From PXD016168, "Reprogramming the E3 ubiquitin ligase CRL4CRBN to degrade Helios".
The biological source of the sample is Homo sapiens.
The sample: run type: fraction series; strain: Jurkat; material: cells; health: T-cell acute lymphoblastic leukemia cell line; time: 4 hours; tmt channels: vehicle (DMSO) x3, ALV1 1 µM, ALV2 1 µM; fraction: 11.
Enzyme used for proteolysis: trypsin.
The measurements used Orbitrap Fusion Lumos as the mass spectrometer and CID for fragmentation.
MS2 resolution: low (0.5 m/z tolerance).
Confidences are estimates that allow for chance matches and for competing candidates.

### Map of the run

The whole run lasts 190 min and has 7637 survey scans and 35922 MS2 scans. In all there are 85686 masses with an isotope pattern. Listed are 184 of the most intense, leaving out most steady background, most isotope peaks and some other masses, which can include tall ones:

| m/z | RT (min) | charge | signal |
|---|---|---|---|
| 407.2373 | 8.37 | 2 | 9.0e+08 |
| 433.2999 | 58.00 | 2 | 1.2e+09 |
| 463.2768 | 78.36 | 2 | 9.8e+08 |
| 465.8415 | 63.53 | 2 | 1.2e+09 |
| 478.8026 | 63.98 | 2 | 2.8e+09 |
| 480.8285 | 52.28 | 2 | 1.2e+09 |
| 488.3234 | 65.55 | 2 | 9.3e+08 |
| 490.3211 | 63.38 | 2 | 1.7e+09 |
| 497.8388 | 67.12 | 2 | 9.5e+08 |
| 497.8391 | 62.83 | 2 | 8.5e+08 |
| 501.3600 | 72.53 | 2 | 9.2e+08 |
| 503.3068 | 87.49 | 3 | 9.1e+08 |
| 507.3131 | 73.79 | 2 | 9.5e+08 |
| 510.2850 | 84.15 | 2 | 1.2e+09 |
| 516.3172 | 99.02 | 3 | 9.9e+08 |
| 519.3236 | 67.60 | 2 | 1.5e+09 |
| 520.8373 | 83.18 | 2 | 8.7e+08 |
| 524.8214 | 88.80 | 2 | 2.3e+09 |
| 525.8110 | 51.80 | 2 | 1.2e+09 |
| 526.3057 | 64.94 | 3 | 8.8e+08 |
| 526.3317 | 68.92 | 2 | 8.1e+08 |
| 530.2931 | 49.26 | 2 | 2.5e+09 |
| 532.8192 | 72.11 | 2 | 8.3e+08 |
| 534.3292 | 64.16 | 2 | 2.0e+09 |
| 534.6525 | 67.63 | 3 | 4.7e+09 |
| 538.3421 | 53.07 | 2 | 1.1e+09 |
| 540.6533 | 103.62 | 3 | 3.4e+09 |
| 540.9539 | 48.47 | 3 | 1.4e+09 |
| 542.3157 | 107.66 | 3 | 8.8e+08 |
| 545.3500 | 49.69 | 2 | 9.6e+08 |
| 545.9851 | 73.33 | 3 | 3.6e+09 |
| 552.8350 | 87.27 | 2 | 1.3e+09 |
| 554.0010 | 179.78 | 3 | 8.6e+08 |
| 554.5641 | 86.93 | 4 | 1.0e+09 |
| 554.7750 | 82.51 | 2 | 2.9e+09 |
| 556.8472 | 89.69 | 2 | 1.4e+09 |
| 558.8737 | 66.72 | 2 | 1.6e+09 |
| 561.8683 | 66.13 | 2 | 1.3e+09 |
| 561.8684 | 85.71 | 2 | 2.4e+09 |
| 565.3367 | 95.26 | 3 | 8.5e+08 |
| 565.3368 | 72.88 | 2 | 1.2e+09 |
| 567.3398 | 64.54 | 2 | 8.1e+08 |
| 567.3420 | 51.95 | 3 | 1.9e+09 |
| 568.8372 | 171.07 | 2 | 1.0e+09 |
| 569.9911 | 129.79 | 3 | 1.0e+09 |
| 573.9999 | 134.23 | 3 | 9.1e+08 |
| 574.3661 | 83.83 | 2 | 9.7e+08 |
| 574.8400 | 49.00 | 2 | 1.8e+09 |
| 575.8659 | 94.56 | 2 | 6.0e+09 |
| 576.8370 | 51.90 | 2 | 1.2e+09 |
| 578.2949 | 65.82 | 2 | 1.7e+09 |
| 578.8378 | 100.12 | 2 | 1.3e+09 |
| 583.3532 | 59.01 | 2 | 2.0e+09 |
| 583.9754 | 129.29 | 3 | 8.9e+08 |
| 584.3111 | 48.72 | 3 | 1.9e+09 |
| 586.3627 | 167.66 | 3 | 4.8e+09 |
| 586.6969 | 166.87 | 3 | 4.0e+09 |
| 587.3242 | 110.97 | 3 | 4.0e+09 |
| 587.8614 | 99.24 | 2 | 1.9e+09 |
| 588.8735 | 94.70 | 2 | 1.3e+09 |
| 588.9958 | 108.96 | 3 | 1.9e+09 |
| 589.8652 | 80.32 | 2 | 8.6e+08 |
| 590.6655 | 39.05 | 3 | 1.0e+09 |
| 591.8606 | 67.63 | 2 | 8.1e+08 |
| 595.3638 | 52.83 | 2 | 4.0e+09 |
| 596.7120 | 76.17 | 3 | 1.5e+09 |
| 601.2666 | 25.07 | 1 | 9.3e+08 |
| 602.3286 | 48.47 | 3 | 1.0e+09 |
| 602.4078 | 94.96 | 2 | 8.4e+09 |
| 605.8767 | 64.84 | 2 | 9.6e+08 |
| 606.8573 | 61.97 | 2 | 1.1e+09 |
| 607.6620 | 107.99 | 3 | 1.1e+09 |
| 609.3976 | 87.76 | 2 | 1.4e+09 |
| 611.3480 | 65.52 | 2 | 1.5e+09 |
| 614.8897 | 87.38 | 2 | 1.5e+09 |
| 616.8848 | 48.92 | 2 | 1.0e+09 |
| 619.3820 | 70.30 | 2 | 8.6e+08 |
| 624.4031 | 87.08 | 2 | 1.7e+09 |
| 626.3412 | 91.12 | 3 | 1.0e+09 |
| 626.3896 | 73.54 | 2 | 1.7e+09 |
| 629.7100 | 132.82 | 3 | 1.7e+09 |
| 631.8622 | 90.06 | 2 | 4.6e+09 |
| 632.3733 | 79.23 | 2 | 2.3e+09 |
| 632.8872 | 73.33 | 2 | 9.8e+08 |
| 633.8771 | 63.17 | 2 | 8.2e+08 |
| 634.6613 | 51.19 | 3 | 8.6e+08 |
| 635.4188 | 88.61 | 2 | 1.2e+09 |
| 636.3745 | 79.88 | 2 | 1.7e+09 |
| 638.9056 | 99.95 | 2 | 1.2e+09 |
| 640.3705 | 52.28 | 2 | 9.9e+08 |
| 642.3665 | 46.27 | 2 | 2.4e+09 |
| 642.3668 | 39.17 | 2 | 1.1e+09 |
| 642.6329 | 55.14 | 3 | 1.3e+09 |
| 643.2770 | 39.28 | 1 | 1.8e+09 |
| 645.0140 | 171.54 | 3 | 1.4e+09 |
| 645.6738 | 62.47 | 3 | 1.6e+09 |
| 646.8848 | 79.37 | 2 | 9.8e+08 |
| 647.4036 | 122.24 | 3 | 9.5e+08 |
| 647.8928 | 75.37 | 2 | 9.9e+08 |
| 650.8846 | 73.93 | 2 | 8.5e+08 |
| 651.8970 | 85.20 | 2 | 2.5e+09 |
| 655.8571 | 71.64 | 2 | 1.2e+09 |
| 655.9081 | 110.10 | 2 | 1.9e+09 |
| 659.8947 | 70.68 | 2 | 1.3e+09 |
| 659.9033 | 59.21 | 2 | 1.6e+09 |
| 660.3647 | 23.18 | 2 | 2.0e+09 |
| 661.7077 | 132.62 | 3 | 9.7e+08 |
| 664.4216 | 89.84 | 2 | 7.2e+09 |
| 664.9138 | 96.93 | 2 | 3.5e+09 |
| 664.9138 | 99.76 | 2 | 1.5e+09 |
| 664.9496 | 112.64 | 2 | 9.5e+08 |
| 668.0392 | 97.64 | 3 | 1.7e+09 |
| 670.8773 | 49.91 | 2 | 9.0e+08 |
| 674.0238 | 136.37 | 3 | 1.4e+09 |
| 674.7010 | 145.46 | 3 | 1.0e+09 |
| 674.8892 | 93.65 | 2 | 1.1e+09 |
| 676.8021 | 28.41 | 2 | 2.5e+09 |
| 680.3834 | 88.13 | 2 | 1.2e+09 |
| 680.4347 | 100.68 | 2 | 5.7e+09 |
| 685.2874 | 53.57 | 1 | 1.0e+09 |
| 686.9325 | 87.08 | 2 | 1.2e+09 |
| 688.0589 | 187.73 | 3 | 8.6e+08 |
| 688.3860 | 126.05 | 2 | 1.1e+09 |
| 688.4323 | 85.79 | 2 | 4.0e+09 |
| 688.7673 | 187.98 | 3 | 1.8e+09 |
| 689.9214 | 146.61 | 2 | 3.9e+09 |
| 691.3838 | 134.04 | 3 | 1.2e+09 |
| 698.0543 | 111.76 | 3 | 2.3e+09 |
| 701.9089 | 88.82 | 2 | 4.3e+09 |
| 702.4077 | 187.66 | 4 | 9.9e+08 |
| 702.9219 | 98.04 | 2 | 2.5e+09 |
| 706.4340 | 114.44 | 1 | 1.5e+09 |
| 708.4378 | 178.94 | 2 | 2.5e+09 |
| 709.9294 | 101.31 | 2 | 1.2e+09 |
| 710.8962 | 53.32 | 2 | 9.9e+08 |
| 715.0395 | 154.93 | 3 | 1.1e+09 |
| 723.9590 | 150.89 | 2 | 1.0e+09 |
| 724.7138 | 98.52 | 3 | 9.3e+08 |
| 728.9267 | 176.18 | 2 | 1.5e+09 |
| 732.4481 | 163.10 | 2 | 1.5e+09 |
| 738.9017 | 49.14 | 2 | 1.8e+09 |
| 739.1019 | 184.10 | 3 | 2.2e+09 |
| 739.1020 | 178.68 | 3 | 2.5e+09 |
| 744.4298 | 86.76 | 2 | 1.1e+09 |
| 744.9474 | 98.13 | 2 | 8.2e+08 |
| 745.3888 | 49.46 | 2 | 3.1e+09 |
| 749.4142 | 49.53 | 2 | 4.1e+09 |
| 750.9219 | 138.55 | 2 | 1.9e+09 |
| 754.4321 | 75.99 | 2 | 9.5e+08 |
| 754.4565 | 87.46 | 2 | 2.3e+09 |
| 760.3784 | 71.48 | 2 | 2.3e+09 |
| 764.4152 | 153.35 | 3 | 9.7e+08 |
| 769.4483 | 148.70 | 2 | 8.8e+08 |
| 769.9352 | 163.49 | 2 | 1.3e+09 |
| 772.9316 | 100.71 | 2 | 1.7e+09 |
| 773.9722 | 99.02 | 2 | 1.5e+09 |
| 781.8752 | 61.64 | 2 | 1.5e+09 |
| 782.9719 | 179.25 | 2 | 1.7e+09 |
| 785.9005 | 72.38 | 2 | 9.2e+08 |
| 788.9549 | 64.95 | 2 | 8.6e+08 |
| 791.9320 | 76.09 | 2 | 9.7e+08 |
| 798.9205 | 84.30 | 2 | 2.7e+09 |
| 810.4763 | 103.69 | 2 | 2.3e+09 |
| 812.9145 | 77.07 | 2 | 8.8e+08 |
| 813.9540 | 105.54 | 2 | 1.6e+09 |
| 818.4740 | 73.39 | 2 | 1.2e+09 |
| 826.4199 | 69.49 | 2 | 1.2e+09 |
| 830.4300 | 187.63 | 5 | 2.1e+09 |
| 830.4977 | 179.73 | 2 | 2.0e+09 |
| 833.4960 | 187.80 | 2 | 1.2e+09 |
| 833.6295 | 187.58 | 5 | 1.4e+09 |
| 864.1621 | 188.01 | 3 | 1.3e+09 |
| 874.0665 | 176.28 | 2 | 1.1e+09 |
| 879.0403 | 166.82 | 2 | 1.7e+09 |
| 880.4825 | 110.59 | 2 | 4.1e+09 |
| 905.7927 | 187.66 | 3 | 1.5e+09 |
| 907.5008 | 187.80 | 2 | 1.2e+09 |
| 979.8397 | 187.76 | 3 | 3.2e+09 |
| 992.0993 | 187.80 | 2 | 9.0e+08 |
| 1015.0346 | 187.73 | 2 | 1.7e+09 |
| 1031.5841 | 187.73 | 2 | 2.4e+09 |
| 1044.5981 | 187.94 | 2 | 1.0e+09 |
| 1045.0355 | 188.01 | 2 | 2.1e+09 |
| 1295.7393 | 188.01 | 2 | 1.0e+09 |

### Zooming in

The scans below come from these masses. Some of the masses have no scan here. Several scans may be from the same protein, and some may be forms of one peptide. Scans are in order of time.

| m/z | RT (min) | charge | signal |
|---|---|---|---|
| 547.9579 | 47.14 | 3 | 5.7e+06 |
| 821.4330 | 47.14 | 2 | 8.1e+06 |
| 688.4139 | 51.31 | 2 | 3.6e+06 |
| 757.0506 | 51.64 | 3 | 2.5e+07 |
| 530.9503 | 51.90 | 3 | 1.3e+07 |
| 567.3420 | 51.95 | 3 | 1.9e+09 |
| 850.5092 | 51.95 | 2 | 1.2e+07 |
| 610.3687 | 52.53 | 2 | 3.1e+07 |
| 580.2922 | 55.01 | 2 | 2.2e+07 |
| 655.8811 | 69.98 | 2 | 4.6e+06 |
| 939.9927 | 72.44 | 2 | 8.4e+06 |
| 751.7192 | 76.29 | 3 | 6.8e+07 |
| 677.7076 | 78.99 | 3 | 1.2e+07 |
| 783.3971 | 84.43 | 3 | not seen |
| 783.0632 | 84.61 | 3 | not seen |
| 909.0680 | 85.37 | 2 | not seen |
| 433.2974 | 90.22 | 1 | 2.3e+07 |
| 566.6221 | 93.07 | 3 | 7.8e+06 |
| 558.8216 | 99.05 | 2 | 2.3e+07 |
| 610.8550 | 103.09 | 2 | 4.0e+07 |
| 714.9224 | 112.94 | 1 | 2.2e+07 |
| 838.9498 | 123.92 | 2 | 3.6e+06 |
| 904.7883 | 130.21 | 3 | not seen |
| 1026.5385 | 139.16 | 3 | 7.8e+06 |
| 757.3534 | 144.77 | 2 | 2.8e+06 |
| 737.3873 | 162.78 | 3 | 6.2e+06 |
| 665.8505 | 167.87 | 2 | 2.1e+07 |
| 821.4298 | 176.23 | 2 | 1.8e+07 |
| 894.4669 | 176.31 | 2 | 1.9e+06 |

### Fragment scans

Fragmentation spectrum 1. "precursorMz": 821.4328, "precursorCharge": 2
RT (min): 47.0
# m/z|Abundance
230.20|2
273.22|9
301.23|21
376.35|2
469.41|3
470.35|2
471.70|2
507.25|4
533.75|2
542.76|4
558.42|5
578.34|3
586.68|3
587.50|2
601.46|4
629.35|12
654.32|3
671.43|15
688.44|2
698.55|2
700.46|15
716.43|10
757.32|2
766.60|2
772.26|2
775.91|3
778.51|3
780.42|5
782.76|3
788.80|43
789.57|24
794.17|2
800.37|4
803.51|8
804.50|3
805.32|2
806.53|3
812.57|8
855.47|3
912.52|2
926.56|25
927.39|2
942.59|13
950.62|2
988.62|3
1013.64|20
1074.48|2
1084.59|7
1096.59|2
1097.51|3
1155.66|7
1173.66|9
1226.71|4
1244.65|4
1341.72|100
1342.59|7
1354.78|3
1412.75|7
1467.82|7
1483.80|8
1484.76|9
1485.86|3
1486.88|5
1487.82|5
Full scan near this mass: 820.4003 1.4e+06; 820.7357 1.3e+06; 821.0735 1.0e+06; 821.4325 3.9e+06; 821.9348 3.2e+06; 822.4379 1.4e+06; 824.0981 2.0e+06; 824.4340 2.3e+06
What each peak is:
ion	m/z
y5	558.42
y7	700.46
y9	926.56
y10	1013.64
y11	1173.66
y12	1244.65
y13	1341.72
y13(2+)	671.43
b1	301.23
b3	469.41
b5	716.43
b7	942.59
b9	1084.59
b12	1354.78
b13	1467.82
b5-H2O	698.55
a1	273.22
a4	601.46
a5	688.44
b4 or y6	629.35
p-H2O(2+)	812.57
y9 13C	927.39
y13 13C	1342.59
Interpretation: (+229.16)-APAC(+57.02)SPEAAAAQLR [almost certain]

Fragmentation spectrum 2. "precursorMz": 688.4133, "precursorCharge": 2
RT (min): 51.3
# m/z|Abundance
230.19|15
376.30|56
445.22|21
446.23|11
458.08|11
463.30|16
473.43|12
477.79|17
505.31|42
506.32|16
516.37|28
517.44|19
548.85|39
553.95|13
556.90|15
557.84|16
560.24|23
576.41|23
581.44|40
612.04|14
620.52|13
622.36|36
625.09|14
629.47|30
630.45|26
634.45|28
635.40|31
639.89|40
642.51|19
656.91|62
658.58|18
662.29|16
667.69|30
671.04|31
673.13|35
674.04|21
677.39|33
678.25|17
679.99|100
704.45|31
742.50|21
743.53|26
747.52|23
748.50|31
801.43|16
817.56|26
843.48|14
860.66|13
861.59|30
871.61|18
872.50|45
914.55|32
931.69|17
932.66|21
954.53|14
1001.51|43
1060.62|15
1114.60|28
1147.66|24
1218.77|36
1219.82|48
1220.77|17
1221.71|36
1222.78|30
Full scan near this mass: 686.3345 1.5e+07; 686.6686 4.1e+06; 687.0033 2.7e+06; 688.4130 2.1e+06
What each peak is:
ion	m/z
y1	376.30
y2	505.31
y3	634.45
y4	747.52
y5	860.66
y6	931.69
b2	445.22
b3	516.37
b4	629.47
b5	742.50
b6	871.61
y5-NH3 or a6	843.48
y2 13C	506.32
Interpretation: (+229.16)-SQALLEEK(+229.16) [almost certain]

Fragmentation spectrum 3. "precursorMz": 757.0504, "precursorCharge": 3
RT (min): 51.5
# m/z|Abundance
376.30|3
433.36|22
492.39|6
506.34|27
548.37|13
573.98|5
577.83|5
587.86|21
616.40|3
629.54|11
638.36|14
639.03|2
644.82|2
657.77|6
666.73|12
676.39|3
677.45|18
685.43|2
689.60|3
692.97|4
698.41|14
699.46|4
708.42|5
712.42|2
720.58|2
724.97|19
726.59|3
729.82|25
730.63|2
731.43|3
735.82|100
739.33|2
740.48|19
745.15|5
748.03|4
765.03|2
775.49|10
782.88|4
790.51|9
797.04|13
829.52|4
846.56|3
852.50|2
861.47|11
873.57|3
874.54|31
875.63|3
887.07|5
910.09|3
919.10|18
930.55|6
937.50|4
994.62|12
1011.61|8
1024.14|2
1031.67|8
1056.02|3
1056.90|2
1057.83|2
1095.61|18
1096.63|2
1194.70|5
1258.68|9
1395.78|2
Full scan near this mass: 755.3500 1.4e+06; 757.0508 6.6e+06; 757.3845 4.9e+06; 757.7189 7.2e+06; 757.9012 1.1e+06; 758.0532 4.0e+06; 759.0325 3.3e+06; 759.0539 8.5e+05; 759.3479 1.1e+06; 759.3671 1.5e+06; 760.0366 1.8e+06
What each peak is:
ion	m/z
y1	376.30
y2	433.36
y3	548.37
y4	677.45
y5	790.51
y6	937.50
y7	994.62
y8	1095.61
y9	1258.68
y10	1395.78
y10(2+)	698.41
y11(2+)	748.03
b4	676.39
b5	775.49
b6	874.54
b7	1011.61
b7(2+)	506.34
b8(2+)	587.86
b9(2+)	638.36
b10(2+)	666.73
b11(2+)	740.48
b12(2+)	797.04
b13(2+)	861.47
b9-H2O(2+)	629.54
b11-H2O(2+)	731.43
b14-H2O(2+)	910.09
a6	846.56
b14(2+) or y14-H2O(2+)	919.10
b6 13C	875.63
y8 13C	1096.63
Interpretation: (+229.16)-GQTC(+57.02)VVHYTGM(+15.99)LEDGK(+229.16) [almost certain]

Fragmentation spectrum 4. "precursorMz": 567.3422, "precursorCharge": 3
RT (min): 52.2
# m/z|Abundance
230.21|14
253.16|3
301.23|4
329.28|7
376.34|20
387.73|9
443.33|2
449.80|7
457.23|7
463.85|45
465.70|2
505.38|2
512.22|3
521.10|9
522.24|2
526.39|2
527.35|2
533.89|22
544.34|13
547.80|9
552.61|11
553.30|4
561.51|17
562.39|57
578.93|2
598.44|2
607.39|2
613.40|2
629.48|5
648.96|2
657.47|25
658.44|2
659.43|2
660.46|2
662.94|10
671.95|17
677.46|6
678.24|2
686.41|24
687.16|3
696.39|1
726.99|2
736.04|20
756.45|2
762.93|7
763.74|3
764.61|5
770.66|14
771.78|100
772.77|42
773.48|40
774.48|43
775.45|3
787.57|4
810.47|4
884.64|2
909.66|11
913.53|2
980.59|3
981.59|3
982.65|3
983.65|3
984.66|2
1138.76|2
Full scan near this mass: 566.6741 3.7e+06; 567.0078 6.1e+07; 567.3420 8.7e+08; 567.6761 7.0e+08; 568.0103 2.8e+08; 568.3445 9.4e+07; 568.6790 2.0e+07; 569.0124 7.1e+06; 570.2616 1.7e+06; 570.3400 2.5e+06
What each peak is:
ion	m/z
y1	376.34
y2	505.38
y3	562.39
y4	677.46
y5	774.48
y5(2+)	387.73
y10(2+)	686.41
b1	329.28
b2	443.33
b3	544.34
b4	657.47
b5	770.66
b6(2+)	463.85
b8	1138.76
b9(2+)	598.44
b10(2+)	662.94
y4-H2O	659.43
y5-H2O	756.45
y6-NH3	913.53
b3-H2O	526.39
b6-NH3	909.66
a1	301.23
b4 13C	658.44
y5 13C	775.45
Interpretation: (+229.16)-VNTLIRPDGEK(+229.16) [almost certain]

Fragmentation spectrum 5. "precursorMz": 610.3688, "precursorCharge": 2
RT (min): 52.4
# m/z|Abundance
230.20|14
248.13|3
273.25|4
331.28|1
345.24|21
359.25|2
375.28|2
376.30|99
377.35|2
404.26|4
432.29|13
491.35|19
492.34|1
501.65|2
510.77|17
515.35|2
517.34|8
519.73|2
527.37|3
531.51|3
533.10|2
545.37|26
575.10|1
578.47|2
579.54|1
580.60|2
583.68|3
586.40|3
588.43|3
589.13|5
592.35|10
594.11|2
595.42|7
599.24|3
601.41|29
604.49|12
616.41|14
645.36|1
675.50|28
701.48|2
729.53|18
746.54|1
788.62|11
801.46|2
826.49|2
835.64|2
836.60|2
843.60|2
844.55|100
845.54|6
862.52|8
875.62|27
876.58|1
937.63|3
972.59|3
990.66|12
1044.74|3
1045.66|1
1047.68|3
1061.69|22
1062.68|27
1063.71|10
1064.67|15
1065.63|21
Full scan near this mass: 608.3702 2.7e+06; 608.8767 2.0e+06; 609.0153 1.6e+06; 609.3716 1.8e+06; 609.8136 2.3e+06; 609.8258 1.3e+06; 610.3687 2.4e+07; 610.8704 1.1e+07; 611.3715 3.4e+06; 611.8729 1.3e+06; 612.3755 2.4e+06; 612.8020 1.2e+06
What each peak is:
ion	m/z
y1	376.30
y2	491.35
y3	604.49
y4	675.50
y5	788.62
y6	875.62
b1	345.24
b2	432.29
b3	545.37
b4	616.41
b5	729.53
b6	844.55
y1-NH3	359.25
y3-H2O	586.40
b3-H2O	527.37
b6-H2O	826.49
a2	404.26
a3	517.34
a4	588.43
a5	701.48
p-H2O(2+)	601.41
y1 13C	377.35
y2 13C	492.34
b6 13C	845.54
y6 13C	876.58
Interpretation: (+229.16)-DSLALDK(+229.16) [almost certain]

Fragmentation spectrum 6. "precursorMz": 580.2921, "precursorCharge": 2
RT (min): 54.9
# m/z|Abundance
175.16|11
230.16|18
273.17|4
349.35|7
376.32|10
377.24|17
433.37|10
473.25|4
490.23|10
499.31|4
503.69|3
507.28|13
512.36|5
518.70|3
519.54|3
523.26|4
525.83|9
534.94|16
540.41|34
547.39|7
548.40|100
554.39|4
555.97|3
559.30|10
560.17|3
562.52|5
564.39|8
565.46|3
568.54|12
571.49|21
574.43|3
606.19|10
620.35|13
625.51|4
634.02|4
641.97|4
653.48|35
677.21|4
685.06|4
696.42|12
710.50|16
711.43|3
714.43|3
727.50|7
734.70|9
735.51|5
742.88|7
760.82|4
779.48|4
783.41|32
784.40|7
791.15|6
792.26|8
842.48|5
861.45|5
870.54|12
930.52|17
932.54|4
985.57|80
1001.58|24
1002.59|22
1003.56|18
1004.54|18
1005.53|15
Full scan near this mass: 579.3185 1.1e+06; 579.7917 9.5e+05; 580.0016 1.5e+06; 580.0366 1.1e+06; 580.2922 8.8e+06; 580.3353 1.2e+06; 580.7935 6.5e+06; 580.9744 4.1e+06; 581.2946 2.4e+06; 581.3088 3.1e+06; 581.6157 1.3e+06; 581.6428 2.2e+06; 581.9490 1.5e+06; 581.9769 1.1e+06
What each peak is:
ion	m/z
y1	175.16
y4	507.28
y5	620.35
y6	783.41
b1	377.24
b2	540.41
b3	653.48
b4	710.50
b5	870.54
b6	985.57
y2-NH3	273.17
y4-NH3	490.23
a1	349.35
a2	512.36
a3	625.51
a5	842.48
p-H2O(2+)	571.49
b4 13C	711.43
y6 13C	784.40
Interpretation: (+229.16)-FYIGC(+57.02)DR [almost certain]

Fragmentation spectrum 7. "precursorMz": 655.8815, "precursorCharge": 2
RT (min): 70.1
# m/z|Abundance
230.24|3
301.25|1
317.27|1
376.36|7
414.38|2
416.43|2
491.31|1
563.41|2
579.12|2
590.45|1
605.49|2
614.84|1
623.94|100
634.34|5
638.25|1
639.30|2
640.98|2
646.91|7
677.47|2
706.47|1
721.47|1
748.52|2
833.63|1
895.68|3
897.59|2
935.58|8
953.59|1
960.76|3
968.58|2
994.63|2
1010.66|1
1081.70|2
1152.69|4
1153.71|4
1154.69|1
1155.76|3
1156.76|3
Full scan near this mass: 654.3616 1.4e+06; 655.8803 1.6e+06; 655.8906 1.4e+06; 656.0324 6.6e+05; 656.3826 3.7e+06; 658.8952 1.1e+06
What each peak is:
ion	m/z
y1	376.36
y5	897.59
b2	414.38
b6	935.58
p-H2O(2+)	646.91
Interpretation: (+229.16)-AISWTM(+15.99)K(+229.16) [more likely than not]

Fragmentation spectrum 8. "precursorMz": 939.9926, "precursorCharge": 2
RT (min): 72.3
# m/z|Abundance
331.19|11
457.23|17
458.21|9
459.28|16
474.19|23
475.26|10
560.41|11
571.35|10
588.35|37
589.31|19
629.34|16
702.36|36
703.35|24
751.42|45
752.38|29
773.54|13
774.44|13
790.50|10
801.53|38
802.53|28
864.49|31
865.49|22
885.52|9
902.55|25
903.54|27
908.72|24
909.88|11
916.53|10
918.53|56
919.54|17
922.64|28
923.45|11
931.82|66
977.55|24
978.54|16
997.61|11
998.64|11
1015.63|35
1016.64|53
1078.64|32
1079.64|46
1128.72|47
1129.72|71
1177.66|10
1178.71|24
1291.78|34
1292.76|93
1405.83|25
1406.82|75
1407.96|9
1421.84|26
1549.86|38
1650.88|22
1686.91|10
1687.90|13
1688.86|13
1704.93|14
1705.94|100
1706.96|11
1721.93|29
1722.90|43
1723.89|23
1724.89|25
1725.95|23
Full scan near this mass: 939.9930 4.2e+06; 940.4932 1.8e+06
What each peak is:
ion	m/z
y4	474.19
y6	751.42
y7	864.49
y8	977.55
y9	1078.64
y10	1177.66
y11	1291.78
b1	331.19
b2	459.28
b4	702.36
b5	801.53
b6	902.55
b7	1015.63
b8	1128.72
b10	1405.83
b13	1704.93
y4-NH3	457.23
b6-NH3	885.52
b7-H2O	997.61
b7-NH3	998.64
b13-H2O	1686.91
b13-NH3	1687.90
a3	560.41
a5	773.54
b3-NH3 or y5-NH3	571.35
y5 or b3	588.35
y4 13C	475.26
y7 13C	865.49
y8 13C	978.54
b13-NH3 13C	1688.86
Interpretation: (+229.16)-TQENVTLIYNPSDR [almost certain]

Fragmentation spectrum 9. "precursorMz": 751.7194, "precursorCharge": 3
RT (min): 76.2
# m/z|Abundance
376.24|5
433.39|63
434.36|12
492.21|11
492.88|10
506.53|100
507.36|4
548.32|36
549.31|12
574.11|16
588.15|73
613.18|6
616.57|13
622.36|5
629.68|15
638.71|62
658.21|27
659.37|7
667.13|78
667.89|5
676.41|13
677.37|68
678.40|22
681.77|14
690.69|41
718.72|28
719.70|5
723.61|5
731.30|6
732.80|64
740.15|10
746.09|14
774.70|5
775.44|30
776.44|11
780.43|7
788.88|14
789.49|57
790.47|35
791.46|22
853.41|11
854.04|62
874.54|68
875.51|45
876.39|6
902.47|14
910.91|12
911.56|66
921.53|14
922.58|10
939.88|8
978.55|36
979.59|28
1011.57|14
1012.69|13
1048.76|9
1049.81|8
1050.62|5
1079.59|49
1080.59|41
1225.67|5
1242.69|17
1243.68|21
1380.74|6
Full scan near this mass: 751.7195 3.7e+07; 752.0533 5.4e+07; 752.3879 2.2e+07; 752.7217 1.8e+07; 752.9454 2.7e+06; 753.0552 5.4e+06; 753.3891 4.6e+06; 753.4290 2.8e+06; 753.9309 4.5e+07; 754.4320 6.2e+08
Against scan 3, the neutral mass is about 15.99 Da lighter. Recurring here: scan 3's b8(2+), b9(2+), b10(2+), y1, y2, y3, y4 and y5. Shifted by that mass, divided by the ion's charge: scan 3's b11(2+) to 732.80, b12(2+) to 788.88, b13(2+) to 853.41, y6 to 921.53, y7 to 978.55.
What each peak is:
ion	m/z
y1	376.24
y2	433.39
y3	548.32
y4	677.37
y5	790.47
y6	921.53
y7	978.55
y8	1079.59
y9	1242.69
y10(2+)	690.69
y11(2+)	740.15
y12(2+)	789.49
b4	676.41
b5	775.44
b6	874.54
b7	1011.57
b7(2+)	506.53
b8(2+)	588.15
b9(2+)	638.71
b10(2+)	667.13
b11(2+)	732.80
b12(2+)	788.88
b13(2+)	853.41
b15(2+)	939.88
y9-NH3	1225.67
b11-H2O(2+)	723.61
b14(2+) or y14-H2O(2+)	910.91
p-H2O(3+)	746.09
y2 13C	434.36
y3 13C	549.31
y4 13C	678.40
b5 13C	776.44
y5 13C	791.46
b6 13C	875.51
y6 13C	922.58
y7 13C	979.59
y8 13C	1080.59
Interpretation: (+229.16)-GQTC(+57.02)VVHYTGMLEDGK(+229.16) [almost certain]

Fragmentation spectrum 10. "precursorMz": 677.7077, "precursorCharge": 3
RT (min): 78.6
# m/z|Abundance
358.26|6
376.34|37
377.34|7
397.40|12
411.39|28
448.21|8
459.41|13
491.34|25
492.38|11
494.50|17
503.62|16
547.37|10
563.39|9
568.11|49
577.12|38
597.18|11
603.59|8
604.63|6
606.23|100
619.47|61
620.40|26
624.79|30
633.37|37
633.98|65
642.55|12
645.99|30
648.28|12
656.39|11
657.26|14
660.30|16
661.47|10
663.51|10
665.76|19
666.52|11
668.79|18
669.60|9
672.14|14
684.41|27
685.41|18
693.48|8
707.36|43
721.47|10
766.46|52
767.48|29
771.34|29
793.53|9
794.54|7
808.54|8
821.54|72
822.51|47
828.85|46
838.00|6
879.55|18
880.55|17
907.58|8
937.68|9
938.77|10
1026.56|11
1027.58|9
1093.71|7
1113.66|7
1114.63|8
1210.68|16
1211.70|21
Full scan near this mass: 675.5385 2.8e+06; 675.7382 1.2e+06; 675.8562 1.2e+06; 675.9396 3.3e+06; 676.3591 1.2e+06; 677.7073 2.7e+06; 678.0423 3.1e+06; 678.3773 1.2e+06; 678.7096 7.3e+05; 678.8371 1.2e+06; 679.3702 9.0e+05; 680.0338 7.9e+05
What each peak is:
ion	m/z
y1	376.34
y2	491.34
y3	619.47
y4	766.46
y5	879.55
y6	1026.56
y7	1113.66
y8	1210.68
y8(2+)	606.23
b4	684.41
b5	821.54
b5(2+)	411.39
b7(2+)	503.62
b8(2+)	577.12
b9(2+)	633.37
b10(2+)	707.36
b12(2+)	828.85
b7-H2O(2+)	494.50
a4	656.39
a5	793.53
y1 13C	377.34
y2 13C	492.38
y3 13C	620.40
y4 13C	767.48
b5 13C	822.51
Interpretation: (+229.16)-QTPQHPSFLFQDK(+229.16) [almost certain]

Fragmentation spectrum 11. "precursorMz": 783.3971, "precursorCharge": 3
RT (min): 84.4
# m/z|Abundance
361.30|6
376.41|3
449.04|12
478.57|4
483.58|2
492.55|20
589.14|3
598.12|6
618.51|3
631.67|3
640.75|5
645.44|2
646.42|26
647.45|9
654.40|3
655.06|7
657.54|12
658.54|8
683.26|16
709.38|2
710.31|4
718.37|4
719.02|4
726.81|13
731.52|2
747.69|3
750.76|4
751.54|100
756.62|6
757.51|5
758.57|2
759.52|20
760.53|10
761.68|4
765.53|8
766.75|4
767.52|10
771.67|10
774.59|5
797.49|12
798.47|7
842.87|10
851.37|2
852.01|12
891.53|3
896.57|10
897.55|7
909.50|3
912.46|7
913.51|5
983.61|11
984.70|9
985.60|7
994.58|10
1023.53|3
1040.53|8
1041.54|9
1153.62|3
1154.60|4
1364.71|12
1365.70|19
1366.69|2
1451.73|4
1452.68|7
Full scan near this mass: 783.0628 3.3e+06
What each peak is:
ion	m/z
y3	361.30
y6	710.31
y7	797.49
y8	912.46
y9	1040.53
y10	1153.62
y12	1364.71
y12(2+)	683.26
y13	1451.73
y13(2+)	726.81
b4	646.42
b5	759.52
b6	896.57
b6(2+)	449.04
b7	983.61
b7(2+)	492.55
b9(2+)	598.12
b10(2+)	654.40
y9-NH3	1023.53
b10-H2O(2+)	645.44
a5	731.52
b4 13C	647.45
b5 13C	760.53
y7 13C	798.47
b6 13C	897.55
Interpretation: (+229.16)-SLSEIHSPNIQDSSFDSVR isolated at M+1 [highly likely]

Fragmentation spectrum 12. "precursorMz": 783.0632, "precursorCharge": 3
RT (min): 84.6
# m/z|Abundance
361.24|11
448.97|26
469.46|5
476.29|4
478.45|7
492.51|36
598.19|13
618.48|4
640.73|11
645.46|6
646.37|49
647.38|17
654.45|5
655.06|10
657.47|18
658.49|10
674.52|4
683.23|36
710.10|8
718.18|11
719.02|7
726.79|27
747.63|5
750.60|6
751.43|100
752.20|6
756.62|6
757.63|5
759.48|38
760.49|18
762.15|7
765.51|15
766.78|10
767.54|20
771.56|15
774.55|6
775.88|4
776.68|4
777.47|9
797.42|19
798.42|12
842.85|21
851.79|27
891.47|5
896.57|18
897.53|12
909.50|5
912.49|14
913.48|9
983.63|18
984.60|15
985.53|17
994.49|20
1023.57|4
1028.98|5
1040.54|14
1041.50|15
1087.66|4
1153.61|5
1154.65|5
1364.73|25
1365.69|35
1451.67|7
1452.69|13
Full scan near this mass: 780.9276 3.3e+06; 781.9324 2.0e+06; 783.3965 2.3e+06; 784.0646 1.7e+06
What each peak is:
ion	m/z
y3	361.24
y4	476.29
y7	797.42
y8	912.49
y9	1040.54
y10	1153.61
y12	1364.73
y12(2+)	683.23
y13	1451.67
y13(2+)	726.79
y15(2+)	851.79
b4	646.37
b5	759.48
b6	896.57
b6(2+)	448.97
b7	983.63
b7(2+)	492.51
b9(2+)	598.19
b10(2+)	654.45
b12(2+)	775.88
y9-NH3	1023.57
b10-H2O(2+)	645.46
a4	618.48
p-H2O(3+)	777.47
b4 13C	647.38
b5 13C	760.49
y7 13C	798.42
b6 13C	897.53
y8 13C	913.48
y10 13C	1154.65
Interpretation: (+229.16)-SLSEIHSPNIQDSSFDSVR [almost certain]

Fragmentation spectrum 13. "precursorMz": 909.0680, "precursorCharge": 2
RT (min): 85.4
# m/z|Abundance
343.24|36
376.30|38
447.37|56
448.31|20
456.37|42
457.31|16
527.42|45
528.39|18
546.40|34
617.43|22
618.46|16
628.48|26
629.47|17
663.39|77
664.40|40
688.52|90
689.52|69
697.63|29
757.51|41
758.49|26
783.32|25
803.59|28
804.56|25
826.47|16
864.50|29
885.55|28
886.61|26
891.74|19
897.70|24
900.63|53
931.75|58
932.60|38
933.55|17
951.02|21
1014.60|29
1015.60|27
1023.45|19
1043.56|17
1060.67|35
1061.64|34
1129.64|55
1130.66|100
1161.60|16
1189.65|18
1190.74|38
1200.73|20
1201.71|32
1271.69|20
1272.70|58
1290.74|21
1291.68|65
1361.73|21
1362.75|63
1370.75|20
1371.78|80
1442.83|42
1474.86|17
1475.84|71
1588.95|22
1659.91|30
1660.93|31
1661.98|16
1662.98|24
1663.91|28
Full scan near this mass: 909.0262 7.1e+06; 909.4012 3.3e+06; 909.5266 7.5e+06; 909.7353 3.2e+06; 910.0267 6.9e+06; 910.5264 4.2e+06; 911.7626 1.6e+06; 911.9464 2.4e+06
What each peak is:
ion	m/z
y1	376.30
y5	932.60
y7	1130.66
y10	1474.86
b1	343.24
b6	885.55
y8-NH3	1200.73
b7-H2O	1014.60
y5 13C	933.55
Interpretation: (+229.16)-IRTSPTFRRPK(+229.16) [highly likely]

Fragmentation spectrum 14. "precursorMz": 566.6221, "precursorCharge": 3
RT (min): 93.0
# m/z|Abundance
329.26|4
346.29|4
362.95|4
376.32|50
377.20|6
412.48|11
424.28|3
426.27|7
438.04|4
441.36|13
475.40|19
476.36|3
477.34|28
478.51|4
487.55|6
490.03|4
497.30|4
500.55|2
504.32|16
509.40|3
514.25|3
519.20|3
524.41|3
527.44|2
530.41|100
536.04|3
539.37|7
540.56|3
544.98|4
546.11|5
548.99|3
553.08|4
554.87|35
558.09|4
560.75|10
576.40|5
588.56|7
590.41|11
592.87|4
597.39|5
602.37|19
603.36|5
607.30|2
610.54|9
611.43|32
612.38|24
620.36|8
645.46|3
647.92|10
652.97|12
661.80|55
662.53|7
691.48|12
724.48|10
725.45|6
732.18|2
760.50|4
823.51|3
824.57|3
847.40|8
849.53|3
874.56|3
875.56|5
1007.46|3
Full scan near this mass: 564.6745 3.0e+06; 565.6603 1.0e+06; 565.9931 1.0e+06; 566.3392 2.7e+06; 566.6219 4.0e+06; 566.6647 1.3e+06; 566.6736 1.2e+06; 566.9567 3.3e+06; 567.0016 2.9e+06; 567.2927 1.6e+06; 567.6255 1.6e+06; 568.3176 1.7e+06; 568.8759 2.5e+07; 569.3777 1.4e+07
What each peak is:
ion	m/z
y1	376.32
y2	475.40
y3	590.41
y4	691.48
y5(2+)	426.27
y7(2+)	592.87
b4	514.25
b6	847.40
b6(2+)	424.28
b7	1007.46
b7(2+)	504.32
b8(2+)	554.87
b10(2+)	661.80
b4-NH3	497.30
b10-H2O(2+)	652.97
p-H2O(3+)	560.75
y1 13C	377.20
y2 13C	476.36
Interpretation: DRLEFWC(+57.02)TDVK(+229.16) [almost certain]

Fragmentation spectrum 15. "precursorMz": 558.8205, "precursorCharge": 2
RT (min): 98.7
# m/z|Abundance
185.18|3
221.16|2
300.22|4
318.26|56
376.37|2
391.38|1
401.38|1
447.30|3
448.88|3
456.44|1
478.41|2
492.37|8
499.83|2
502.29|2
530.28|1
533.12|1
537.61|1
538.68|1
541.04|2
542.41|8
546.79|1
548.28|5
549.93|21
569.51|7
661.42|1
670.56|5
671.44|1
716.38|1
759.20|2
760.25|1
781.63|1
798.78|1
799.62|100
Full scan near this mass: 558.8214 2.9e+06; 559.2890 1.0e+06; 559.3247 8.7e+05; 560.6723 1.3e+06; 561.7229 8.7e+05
What each peak is:
ion	m/z
y3	318.26
y4	447.30
y5	548.28
b3	569.51
b4	670.56
b5	799.62
y3-H2O	300.22
p-H2O(2+)	549.93
b4 13C	671.44
Interpretation: (+229.16)-IIITEPSD [almost certain]

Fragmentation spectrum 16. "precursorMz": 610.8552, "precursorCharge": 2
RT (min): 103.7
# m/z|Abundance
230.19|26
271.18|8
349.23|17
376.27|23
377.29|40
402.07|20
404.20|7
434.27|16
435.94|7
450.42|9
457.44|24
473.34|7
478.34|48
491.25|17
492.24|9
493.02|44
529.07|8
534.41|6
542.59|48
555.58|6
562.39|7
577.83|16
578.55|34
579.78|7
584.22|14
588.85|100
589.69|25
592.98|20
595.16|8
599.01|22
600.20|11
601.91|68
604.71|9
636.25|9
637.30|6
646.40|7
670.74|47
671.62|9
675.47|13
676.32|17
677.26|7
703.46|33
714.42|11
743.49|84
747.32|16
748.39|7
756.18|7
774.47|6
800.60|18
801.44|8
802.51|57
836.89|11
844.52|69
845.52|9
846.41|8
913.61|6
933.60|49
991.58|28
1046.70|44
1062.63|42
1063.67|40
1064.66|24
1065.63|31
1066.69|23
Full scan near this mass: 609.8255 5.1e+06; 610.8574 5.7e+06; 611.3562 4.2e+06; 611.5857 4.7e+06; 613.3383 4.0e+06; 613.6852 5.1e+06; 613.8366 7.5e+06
What each peak is:
ion	m/z
y6	646.40
y7	743.49
y8	844.52
b1	377.29
b2	478.34
b5	703.46
b6	802.51
b7	933.60
b8	1046.70
y2-NH3	271.18
a1	349.23
a2	450.42
a5	675.47
a6	774.47
p-H2O(2+)	601.91
y8 13C	845.52
Interpretation: (+229.16)-FTPGAVMLR [almost certain]

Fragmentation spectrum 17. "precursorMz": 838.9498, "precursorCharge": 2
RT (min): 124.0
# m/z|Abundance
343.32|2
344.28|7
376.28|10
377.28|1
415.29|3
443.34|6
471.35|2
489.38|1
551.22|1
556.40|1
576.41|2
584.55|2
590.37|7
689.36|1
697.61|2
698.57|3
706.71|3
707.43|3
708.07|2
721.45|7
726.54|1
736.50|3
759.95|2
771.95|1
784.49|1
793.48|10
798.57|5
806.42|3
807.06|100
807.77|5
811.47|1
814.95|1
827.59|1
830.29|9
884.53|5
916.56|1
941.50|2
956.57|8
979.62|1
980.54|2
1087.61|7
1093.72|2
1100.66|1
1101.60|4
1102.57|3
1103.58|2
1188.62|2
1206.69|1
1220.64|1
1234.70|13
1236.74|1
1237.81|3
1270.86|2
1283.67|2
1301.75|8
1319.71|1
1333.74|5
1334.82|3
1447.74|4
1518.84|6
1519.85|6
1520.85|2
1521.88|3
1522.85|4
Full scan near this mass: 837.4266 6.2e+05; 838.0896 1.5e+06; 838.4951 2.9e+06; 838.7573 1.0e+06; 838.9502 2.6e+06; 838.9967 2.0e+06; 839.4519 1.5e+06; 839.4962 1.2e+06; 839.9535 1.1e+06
What each peak is:
ion	m/z
y1	376.28
y2	489.38
y3	576.41
y4	736.50
y5	793.48
y6	956.57
y7	1087.61
y8	1234.70
y9	1333.74
b1	344.28
b2	443.34
b3	590.37
b4	721.45
b5	884.53
b6	941.50
b7	1101.60
b8	1188.62
b9	1301.75
b9-H2O	1283.67
a2	415.29
p-H2O(2+)	830.29
y1 13C	377.28
b7 13C	1102.57
y9 13C	1334.82
Interpretation: (+229.16)-NVFMYGC(+57.02)SIK(+229.16) [almost certain]

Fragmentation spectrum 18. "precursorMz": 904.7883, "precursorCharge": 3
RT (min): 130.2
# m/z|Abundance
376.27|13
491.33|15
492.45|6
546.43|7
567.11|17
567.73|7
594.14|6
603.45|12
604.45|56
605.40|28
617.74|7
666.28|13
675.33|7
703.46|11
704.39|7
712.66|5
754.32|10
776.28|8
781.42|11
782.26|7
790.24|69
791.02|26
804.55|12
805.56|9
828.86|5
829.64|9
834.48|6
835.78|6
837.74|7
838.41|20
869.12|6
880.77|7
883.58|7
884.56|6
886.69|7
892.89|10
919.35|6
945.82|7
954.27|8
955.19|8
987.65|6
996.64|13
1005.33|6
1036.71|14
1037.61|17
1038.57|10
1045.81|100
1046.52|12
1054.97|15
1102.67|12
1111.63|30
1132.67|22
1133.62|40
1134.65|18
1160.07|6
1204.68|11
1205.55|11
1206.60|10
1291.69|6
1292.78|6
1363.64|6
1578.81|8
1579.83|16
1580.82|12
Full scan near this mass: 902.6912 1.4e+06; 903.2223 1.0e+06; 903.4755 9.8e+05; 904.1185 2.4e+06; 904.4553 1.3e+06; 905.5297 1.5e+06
What each peak is:
ion	m/z
y1	376.27
y2	491.33
y3	604.45
y4	703.46
y5	804.55
y8	1132.67
y8(2+)	567.11
y12(2+)	754.32
b5	776.28
b9	1204.68
b10	1291.69
b13	1578.81
b13(2+)	790.24
b14(2+)	838.41
b14-H2O(2+)	829.64
y2 13C	492.45
y3 13C	605.40
b10 13C	1292.78
Interpretation: (+229.16)-GSSWESNNLSADTPC(+57.02)ATVLDK(+229.16) isolated at M+2 [highly likely] or (+229.16)-GSSWESN(+0.98)NLSADTPC(+57.02)ATVLDK(+229.16) isolated at M+1 [less likely] or (+229.16)-GSSWESNN(+0.98)LSADTPC(+57.02)ATVLDK(+229.16) isolated at M+1 [less likely]
A deamidated peptide is hard to tell from a heavier isotope of the unmodified one.

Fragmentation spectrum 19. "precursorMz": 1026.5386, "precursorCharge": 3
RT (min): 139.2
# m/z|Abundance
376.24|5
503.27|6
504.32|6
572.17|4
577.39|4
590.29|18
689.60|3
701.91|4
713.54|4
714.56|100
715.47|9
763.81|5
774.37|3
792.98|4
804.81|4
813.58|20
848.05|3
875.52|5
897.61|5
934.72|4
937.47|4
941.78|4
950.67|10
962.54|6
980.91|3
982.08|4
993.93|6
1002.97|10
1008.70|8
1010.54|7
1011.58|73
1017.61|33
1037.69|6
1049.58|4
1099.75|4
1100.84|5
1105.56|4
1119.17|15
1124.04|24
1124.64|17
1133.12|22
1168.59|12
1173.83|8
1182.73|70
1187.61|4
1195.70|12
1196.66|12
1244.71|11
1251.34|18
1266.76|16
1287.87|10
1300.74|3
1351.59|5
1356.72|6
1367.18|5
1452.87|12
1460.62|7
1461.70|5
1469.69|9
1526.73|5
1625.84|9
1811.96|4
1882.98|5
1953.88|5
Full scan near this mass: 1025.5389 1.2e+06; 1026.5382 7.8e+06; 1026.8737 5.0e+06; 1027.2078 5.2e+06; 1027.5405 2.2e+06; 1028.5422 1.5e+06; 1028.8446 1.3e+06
What each peak is:
ion	m/z
y1	376.24
y2	504.32
y4	714.56
y5	813.58
y6	950.67
y7	1037.69
y8	1124.64
y9	1195.70
y10	1266.76
y12	1452.87
y16(2+)	941.78
y22(2+)	1244.71
y25(2+)	1367.18
b3	503.27
b4	590.29
b6	774.37
b7	875.52
b8	962.54
b11	1356.72
b12	1469.69
b13	1526.73
b13(2+)	763.81
b14	1625.84
b16	1811.96
b17	1882.98
b18	1953.88
b21(2+)	1133.12
b22(2+)	1182.73
b24(2+)	1287.87
b25(2+)	1351.59
b15-H2O(2+)	848.05
b16-H2O(2+)	897.61
b21-H2O(2+)	1124.04
b22-H2O(2+)	1173.83
a10	1168.59
y4 13C	715.47
Interpretation: (+229.16)-DSASPSTSSFC(+57.02)LGVSVAASSHVPIQK(+229.16) [almost certain]

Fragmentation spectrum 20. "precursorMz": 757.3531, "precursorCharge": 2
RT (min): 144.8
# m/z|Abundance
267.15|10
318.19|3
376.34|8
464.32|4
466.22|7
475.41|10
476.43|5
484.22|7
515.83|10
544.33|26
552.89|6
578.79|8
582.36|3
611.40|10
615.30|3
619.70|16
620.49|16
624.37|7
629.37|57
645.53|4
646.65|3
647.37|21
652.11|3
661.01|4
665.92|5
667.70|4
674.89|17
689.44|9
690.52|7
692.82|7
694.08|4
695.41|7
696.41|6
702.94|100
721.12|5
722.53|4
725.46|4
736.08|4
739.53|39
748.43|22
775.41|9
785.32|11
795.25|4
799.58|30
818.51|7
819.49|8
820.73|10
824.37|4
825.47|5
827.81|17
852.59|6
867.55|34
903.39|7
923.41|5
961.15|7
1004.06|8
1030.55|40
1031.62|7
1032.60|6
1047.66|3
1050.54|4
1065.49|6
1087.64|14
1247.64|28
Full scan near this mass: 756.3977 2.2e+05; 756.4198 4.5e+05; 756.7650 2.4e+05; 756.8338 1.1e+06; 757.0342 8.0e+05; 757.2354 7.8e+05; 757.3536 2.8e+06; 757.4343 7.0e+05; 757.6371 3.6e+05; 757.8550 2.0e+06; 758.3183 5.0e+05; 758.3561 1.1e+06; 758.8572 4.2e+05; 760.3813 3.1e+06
What each peak is:
ion	m/z
y2	267.15
y4	484.22
y5	647.37
y6	775.41
y7	903.39
y8	1050.54
b2	464.32
b3	611.40
b4	739.53
b5	867.55
b6	1030.55
b7	1087.64
b8	1247.64
y4-H2O	466.22
y5-H2O	629.37
b4-NH3	722.53
p-H2O(2+)	748.43
b6 13C	1031.62
Interpretation: (+229.16)-AYFQQYGC(+57.02)TF [almost certain]

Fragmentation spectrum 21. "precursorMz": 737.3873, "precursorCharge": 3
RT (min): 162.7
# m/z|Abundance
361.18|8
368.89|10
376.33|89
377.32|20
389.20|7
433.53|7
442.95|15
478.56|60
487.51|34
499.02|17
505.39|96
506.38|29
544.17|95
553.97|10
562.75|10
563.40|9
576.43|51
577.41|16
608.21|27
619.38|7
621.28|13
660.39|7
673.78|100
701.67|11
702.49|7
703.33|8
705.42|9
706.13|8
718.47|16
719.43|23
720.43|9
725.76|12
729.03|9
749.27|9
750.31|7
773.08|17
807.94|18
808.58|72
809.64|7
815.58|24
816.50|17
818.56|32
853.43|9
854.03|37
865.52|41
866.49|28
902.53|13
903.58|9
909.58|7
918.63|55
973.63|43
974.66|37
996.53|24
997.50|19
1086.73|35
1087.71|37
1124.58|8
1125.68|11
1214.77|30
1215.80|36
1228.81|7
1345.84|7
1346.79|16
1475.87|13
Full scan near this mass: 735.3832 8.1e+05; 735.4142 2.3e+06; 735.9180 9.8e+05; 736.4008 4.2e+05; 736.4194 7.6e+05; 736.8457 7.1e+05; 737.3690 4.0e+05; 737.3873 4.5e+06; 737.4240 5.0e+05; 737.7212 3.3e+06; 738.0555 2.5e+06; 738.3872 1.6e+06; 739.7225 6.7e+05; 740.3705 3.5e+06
What each peak is:
ion	m/z
y1	376.33
y2	505.39
y3	576.43
y4(2+)	368.89
y5	865.52
y5(2+)	433.53
y6	996.53
y6(2+)	499.02
y7	1124.58
y7(2+)	562.75
y8(2+)	619.38
b4	702.49
b5	815.58
b6	902.53
b7	973.63
b7(2+)	487.51
b8	1086.73
b8(2+)	544.17
b9	1214.77
b9(2+)	608.21
b10	1345.84
b10(2+)	673.78
b13(2+)	853.43
y4-H2O	718.47
y4-NH3	719.43
y7-H2O(2+)	553.97
b7-H2O(2+)	478.56
b11-H2O(2+)	729.03
y1 13C	377.32
y2 13C	506.38
y3 13C	577.41
y4-NH3 13C	720.43
y5 13C	866.49
b6 13C	903.58
y6 13C	997.50
Interpretation: (+229.16)-LTEELSALQMEC(+57.02)AEK(+229.16) [almost certain]

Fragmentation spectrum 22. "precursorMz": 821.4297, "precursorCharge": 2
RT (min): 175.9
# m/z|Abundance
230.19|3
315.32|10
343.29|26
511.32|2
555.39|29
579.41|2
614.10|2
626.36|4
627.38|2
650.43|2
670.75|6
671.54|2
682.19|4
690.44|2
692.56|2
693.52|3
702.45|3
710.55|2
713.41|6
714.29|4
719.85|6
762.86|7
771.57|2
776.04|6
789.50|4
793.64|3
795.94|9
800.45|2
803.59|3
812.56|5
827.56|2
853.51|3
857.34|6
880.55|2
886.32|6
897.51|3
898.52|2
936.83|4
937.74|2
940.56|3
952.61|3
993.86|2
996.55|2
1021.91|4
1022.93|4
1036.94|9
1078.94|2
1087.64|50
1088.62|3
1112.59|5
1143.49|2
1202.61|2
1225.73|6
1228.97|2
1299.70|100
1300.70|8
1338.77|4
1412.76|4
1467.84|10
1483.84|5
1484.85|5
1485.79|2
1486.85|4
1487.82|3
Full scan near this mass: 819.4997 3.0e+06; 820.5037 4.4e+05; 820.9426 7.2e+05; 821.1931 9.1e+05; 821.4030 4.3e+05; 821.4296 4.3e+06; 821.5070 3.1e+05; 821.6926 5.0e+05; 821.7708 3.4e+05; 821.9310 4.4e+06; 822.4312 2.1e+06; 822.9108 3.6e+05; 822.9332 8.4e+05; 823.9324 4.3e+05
What each peak is:
ion	m/z
y5	690.44
y6	853.51
y7	940.56
y8	1087.64
y9	1202.61
y10	1299.70
b1	343.29
b3	555.39
b4	702.45
b5	789.50
b6	952.61
b7	1112.59
b8	1225.73
b9	1338.77
b10	1467.84
b5-H2O	771.57
a1	315.32
p-H2O(2+)	812.56
y8 13C	1088.62
y10 13C	1300.70
Interpretation: (+229.16)-LPDFSYC(+57.02)ILER [almost certain]

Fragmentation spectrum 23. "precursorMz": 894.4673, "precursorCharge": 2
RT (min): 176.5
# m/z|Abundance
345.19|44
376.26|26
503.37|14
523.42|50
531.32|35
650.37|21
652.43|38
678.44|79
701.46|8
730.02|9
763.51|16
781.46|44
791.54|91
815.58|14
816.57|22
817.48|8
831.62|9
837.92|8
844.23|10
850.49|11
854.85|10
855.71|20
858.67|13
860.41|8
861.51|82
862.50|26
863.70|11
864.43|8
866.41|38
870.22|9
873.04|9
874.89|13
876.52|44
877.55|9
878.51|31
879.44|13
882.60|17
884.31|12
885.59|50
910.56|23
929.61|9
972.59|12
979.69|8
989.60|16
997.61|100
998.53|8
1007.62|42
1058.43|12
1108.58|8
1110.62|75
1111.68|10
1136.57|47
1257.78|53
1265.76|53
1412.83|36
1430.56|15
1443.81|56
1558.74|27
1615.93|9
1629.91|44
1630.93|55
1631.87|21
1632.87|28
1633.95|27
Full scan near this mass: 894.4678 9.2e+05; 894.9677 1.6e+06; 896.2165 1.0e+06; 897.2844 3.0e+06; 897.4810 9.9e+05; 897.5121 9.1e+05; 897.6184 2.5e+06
What each peak is:
ion	m/z
y1	376.26
y2	523.42
y3	652.43
y4	781.46
y5	910.56
y6	997.61
y7	1110.62
y8	1257.78
y9	1443.81
b1	345.19
b2	531.32
b3	678.44
b4	791.54
b5	878.51
b6	1007.62
b7	1136.57
b8	1265.76
b9	1412.83
b5-H2O	860.41
b6-H2O	989.60
a2	503.37
a3	650.37
a5	850.49
a7	1108.58
a4 or y4-H2O	763.51
p-H2O(2+)	885.59
b5 13C	879.44
y6 13C	998.53
y7 13C	1111.68
Interpretation: (+229.16)-DWFLSEEEFK(+229.16) [almost certain]

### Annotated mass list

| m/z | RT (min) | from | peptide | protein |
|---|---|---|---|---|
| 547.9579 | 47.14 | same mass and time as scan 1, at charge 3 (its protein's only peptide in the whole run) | (+229.16)-APAC(+57.02)SPEAAAAQLR | FCHO1 (rests on one peptide) |
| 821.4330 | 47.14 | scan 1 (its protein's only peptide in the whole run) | (+229.16)-APAC(+57.02)SPEAAAAQLR | FCHO1 (rests on one peptide) |
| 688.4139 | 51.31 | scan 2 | (+229.16)-SQALLEEK(+229.16) | SCLT1 |
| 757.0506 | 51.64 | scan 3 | (+229.16)-GQTC(+57.02)VVHYTGM(+15.99)LEDGK(+229.16) | FKBP1A |
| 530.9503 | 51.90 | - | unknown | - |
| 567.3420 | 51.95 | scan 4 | (+229.16)-VNTLIRPDGEK(+229.16) | RPL23A |
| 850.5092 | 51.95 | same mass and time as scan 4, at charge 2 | (+229.16)-VNTLIRPDGEK(+229.16) | RPL23A |
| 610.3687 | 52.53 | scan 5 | (+229.16)-DSLALDK(+229.16) | ZC3H13 |
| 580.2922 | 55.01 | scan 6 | (+229.16)-FYIGC(+57.02)DR | BPTF |
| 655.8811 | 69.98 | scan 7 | (+229.16)-AISWTM(+15.99)K(+229.16) (uncertain) | SAMSN1, if the peptide is right |
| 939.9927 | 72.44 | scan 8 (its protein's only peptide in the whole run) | (+229.16)-TQENVTLIYNPSDR | CEP192 (rests on one peptide) |
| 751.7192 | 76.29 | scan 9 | (+229.16)-GQTC(+57.02)VVHYTGMLEDGK(+229.16) | FKBP1A |
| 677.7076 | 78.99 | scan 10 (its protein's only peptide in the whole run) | (+229.16)-QTPQHPSFLFQDK(+229.16) | LGALS3BP (rests on one peptide) |
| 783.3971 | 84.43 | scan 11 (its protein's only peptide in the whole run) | (+229.16)-SLSEIHSPNIQDSSFDSVR isolated at M+1 | SGO2 (rests on one peptide) |
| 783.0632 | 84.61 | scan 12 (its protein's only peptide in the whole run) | (+229.16)-SLSEIHSPNIQDSSFDSVR | SGO2 (rests on one peptide) |
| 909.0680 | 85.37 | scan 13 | (+229.16)-IRTSPTFRRPK(+229.16) | RPL23A |
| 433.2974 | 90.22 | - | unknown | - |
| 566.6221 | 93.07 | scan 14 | DRLEFWC(+57.02)TDVK(+229.16) | PSMD13 |
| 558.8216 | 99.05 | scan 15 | (+229.16)-IIITEPSD | SAMSN1 |
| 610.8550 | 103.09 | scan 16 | (+229.16)-FTPGAVMLR | ZC3H13 |
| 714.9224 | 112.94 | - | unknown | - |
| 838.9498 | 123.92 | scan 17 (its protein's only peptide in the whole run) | (+229.16)-NVFMYGC(+57.02)SIK(+229.16) | AGTPBP1 (rests on one peptide) |
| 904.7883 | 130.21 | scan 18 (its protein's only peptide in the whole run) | (+229.16)-GSSWESNNLSADTPC(+57.02)ATVLDK(+229.16) isolated at M+2 | SGO2 (rests on one peptide) |
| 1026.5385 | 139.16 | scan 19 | (+229.16)-DSASPSTSSFC(+57.02)LGVSVAASSHVPIQK(+229.16) | CUL4B |
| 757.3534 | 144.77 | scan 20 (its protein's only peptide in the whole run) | (+229.16)-AYFQQYGC(+57.02)TF | GFUS (rests on one peptide) |
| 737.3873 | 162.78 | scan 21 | (+229.16)-LTEELSALQMEC(+57.02)AEK(+229.16) | SCLT1 |
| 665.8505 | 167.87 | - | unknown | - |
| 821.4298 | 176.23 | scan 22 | (+229.16)-LPDFSYC(+57.02)ILER | GTF3C1 |
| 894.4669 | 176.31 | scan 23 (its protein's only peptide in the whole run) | (+229.16)-DWFLSEEEFK(+229.16) | FANCM (rests on one peptide) |

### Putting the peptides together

- Scans 2 and 21: 2 peptides of Sodium channel and clathrin linker 1 (SCLT1, Q96NL6). These scans cover residues 348-355 and 397-411 of its 688 residues.
- Scans 4 and 13: 2 peptides of Large ribosomal subunit protein uL23 (RPL23A, P62750). These scans cover residues 40-50 and 124-134 of its 156 residues.
- Scans 5 and 16: 2 peptides of Zinc finger CCCH domain-containing protein 13 (ZC3H13, Q5T200). These scans cover residues 1408-1414 and 1521-1529 of its 1668 residues.
- Scans 11, 12 and 18: 2 peptides of Shugoshin 2 (SGO2, Q562F6). These scans cover residues 277-297 and 1138-1156 of its 1265 residues.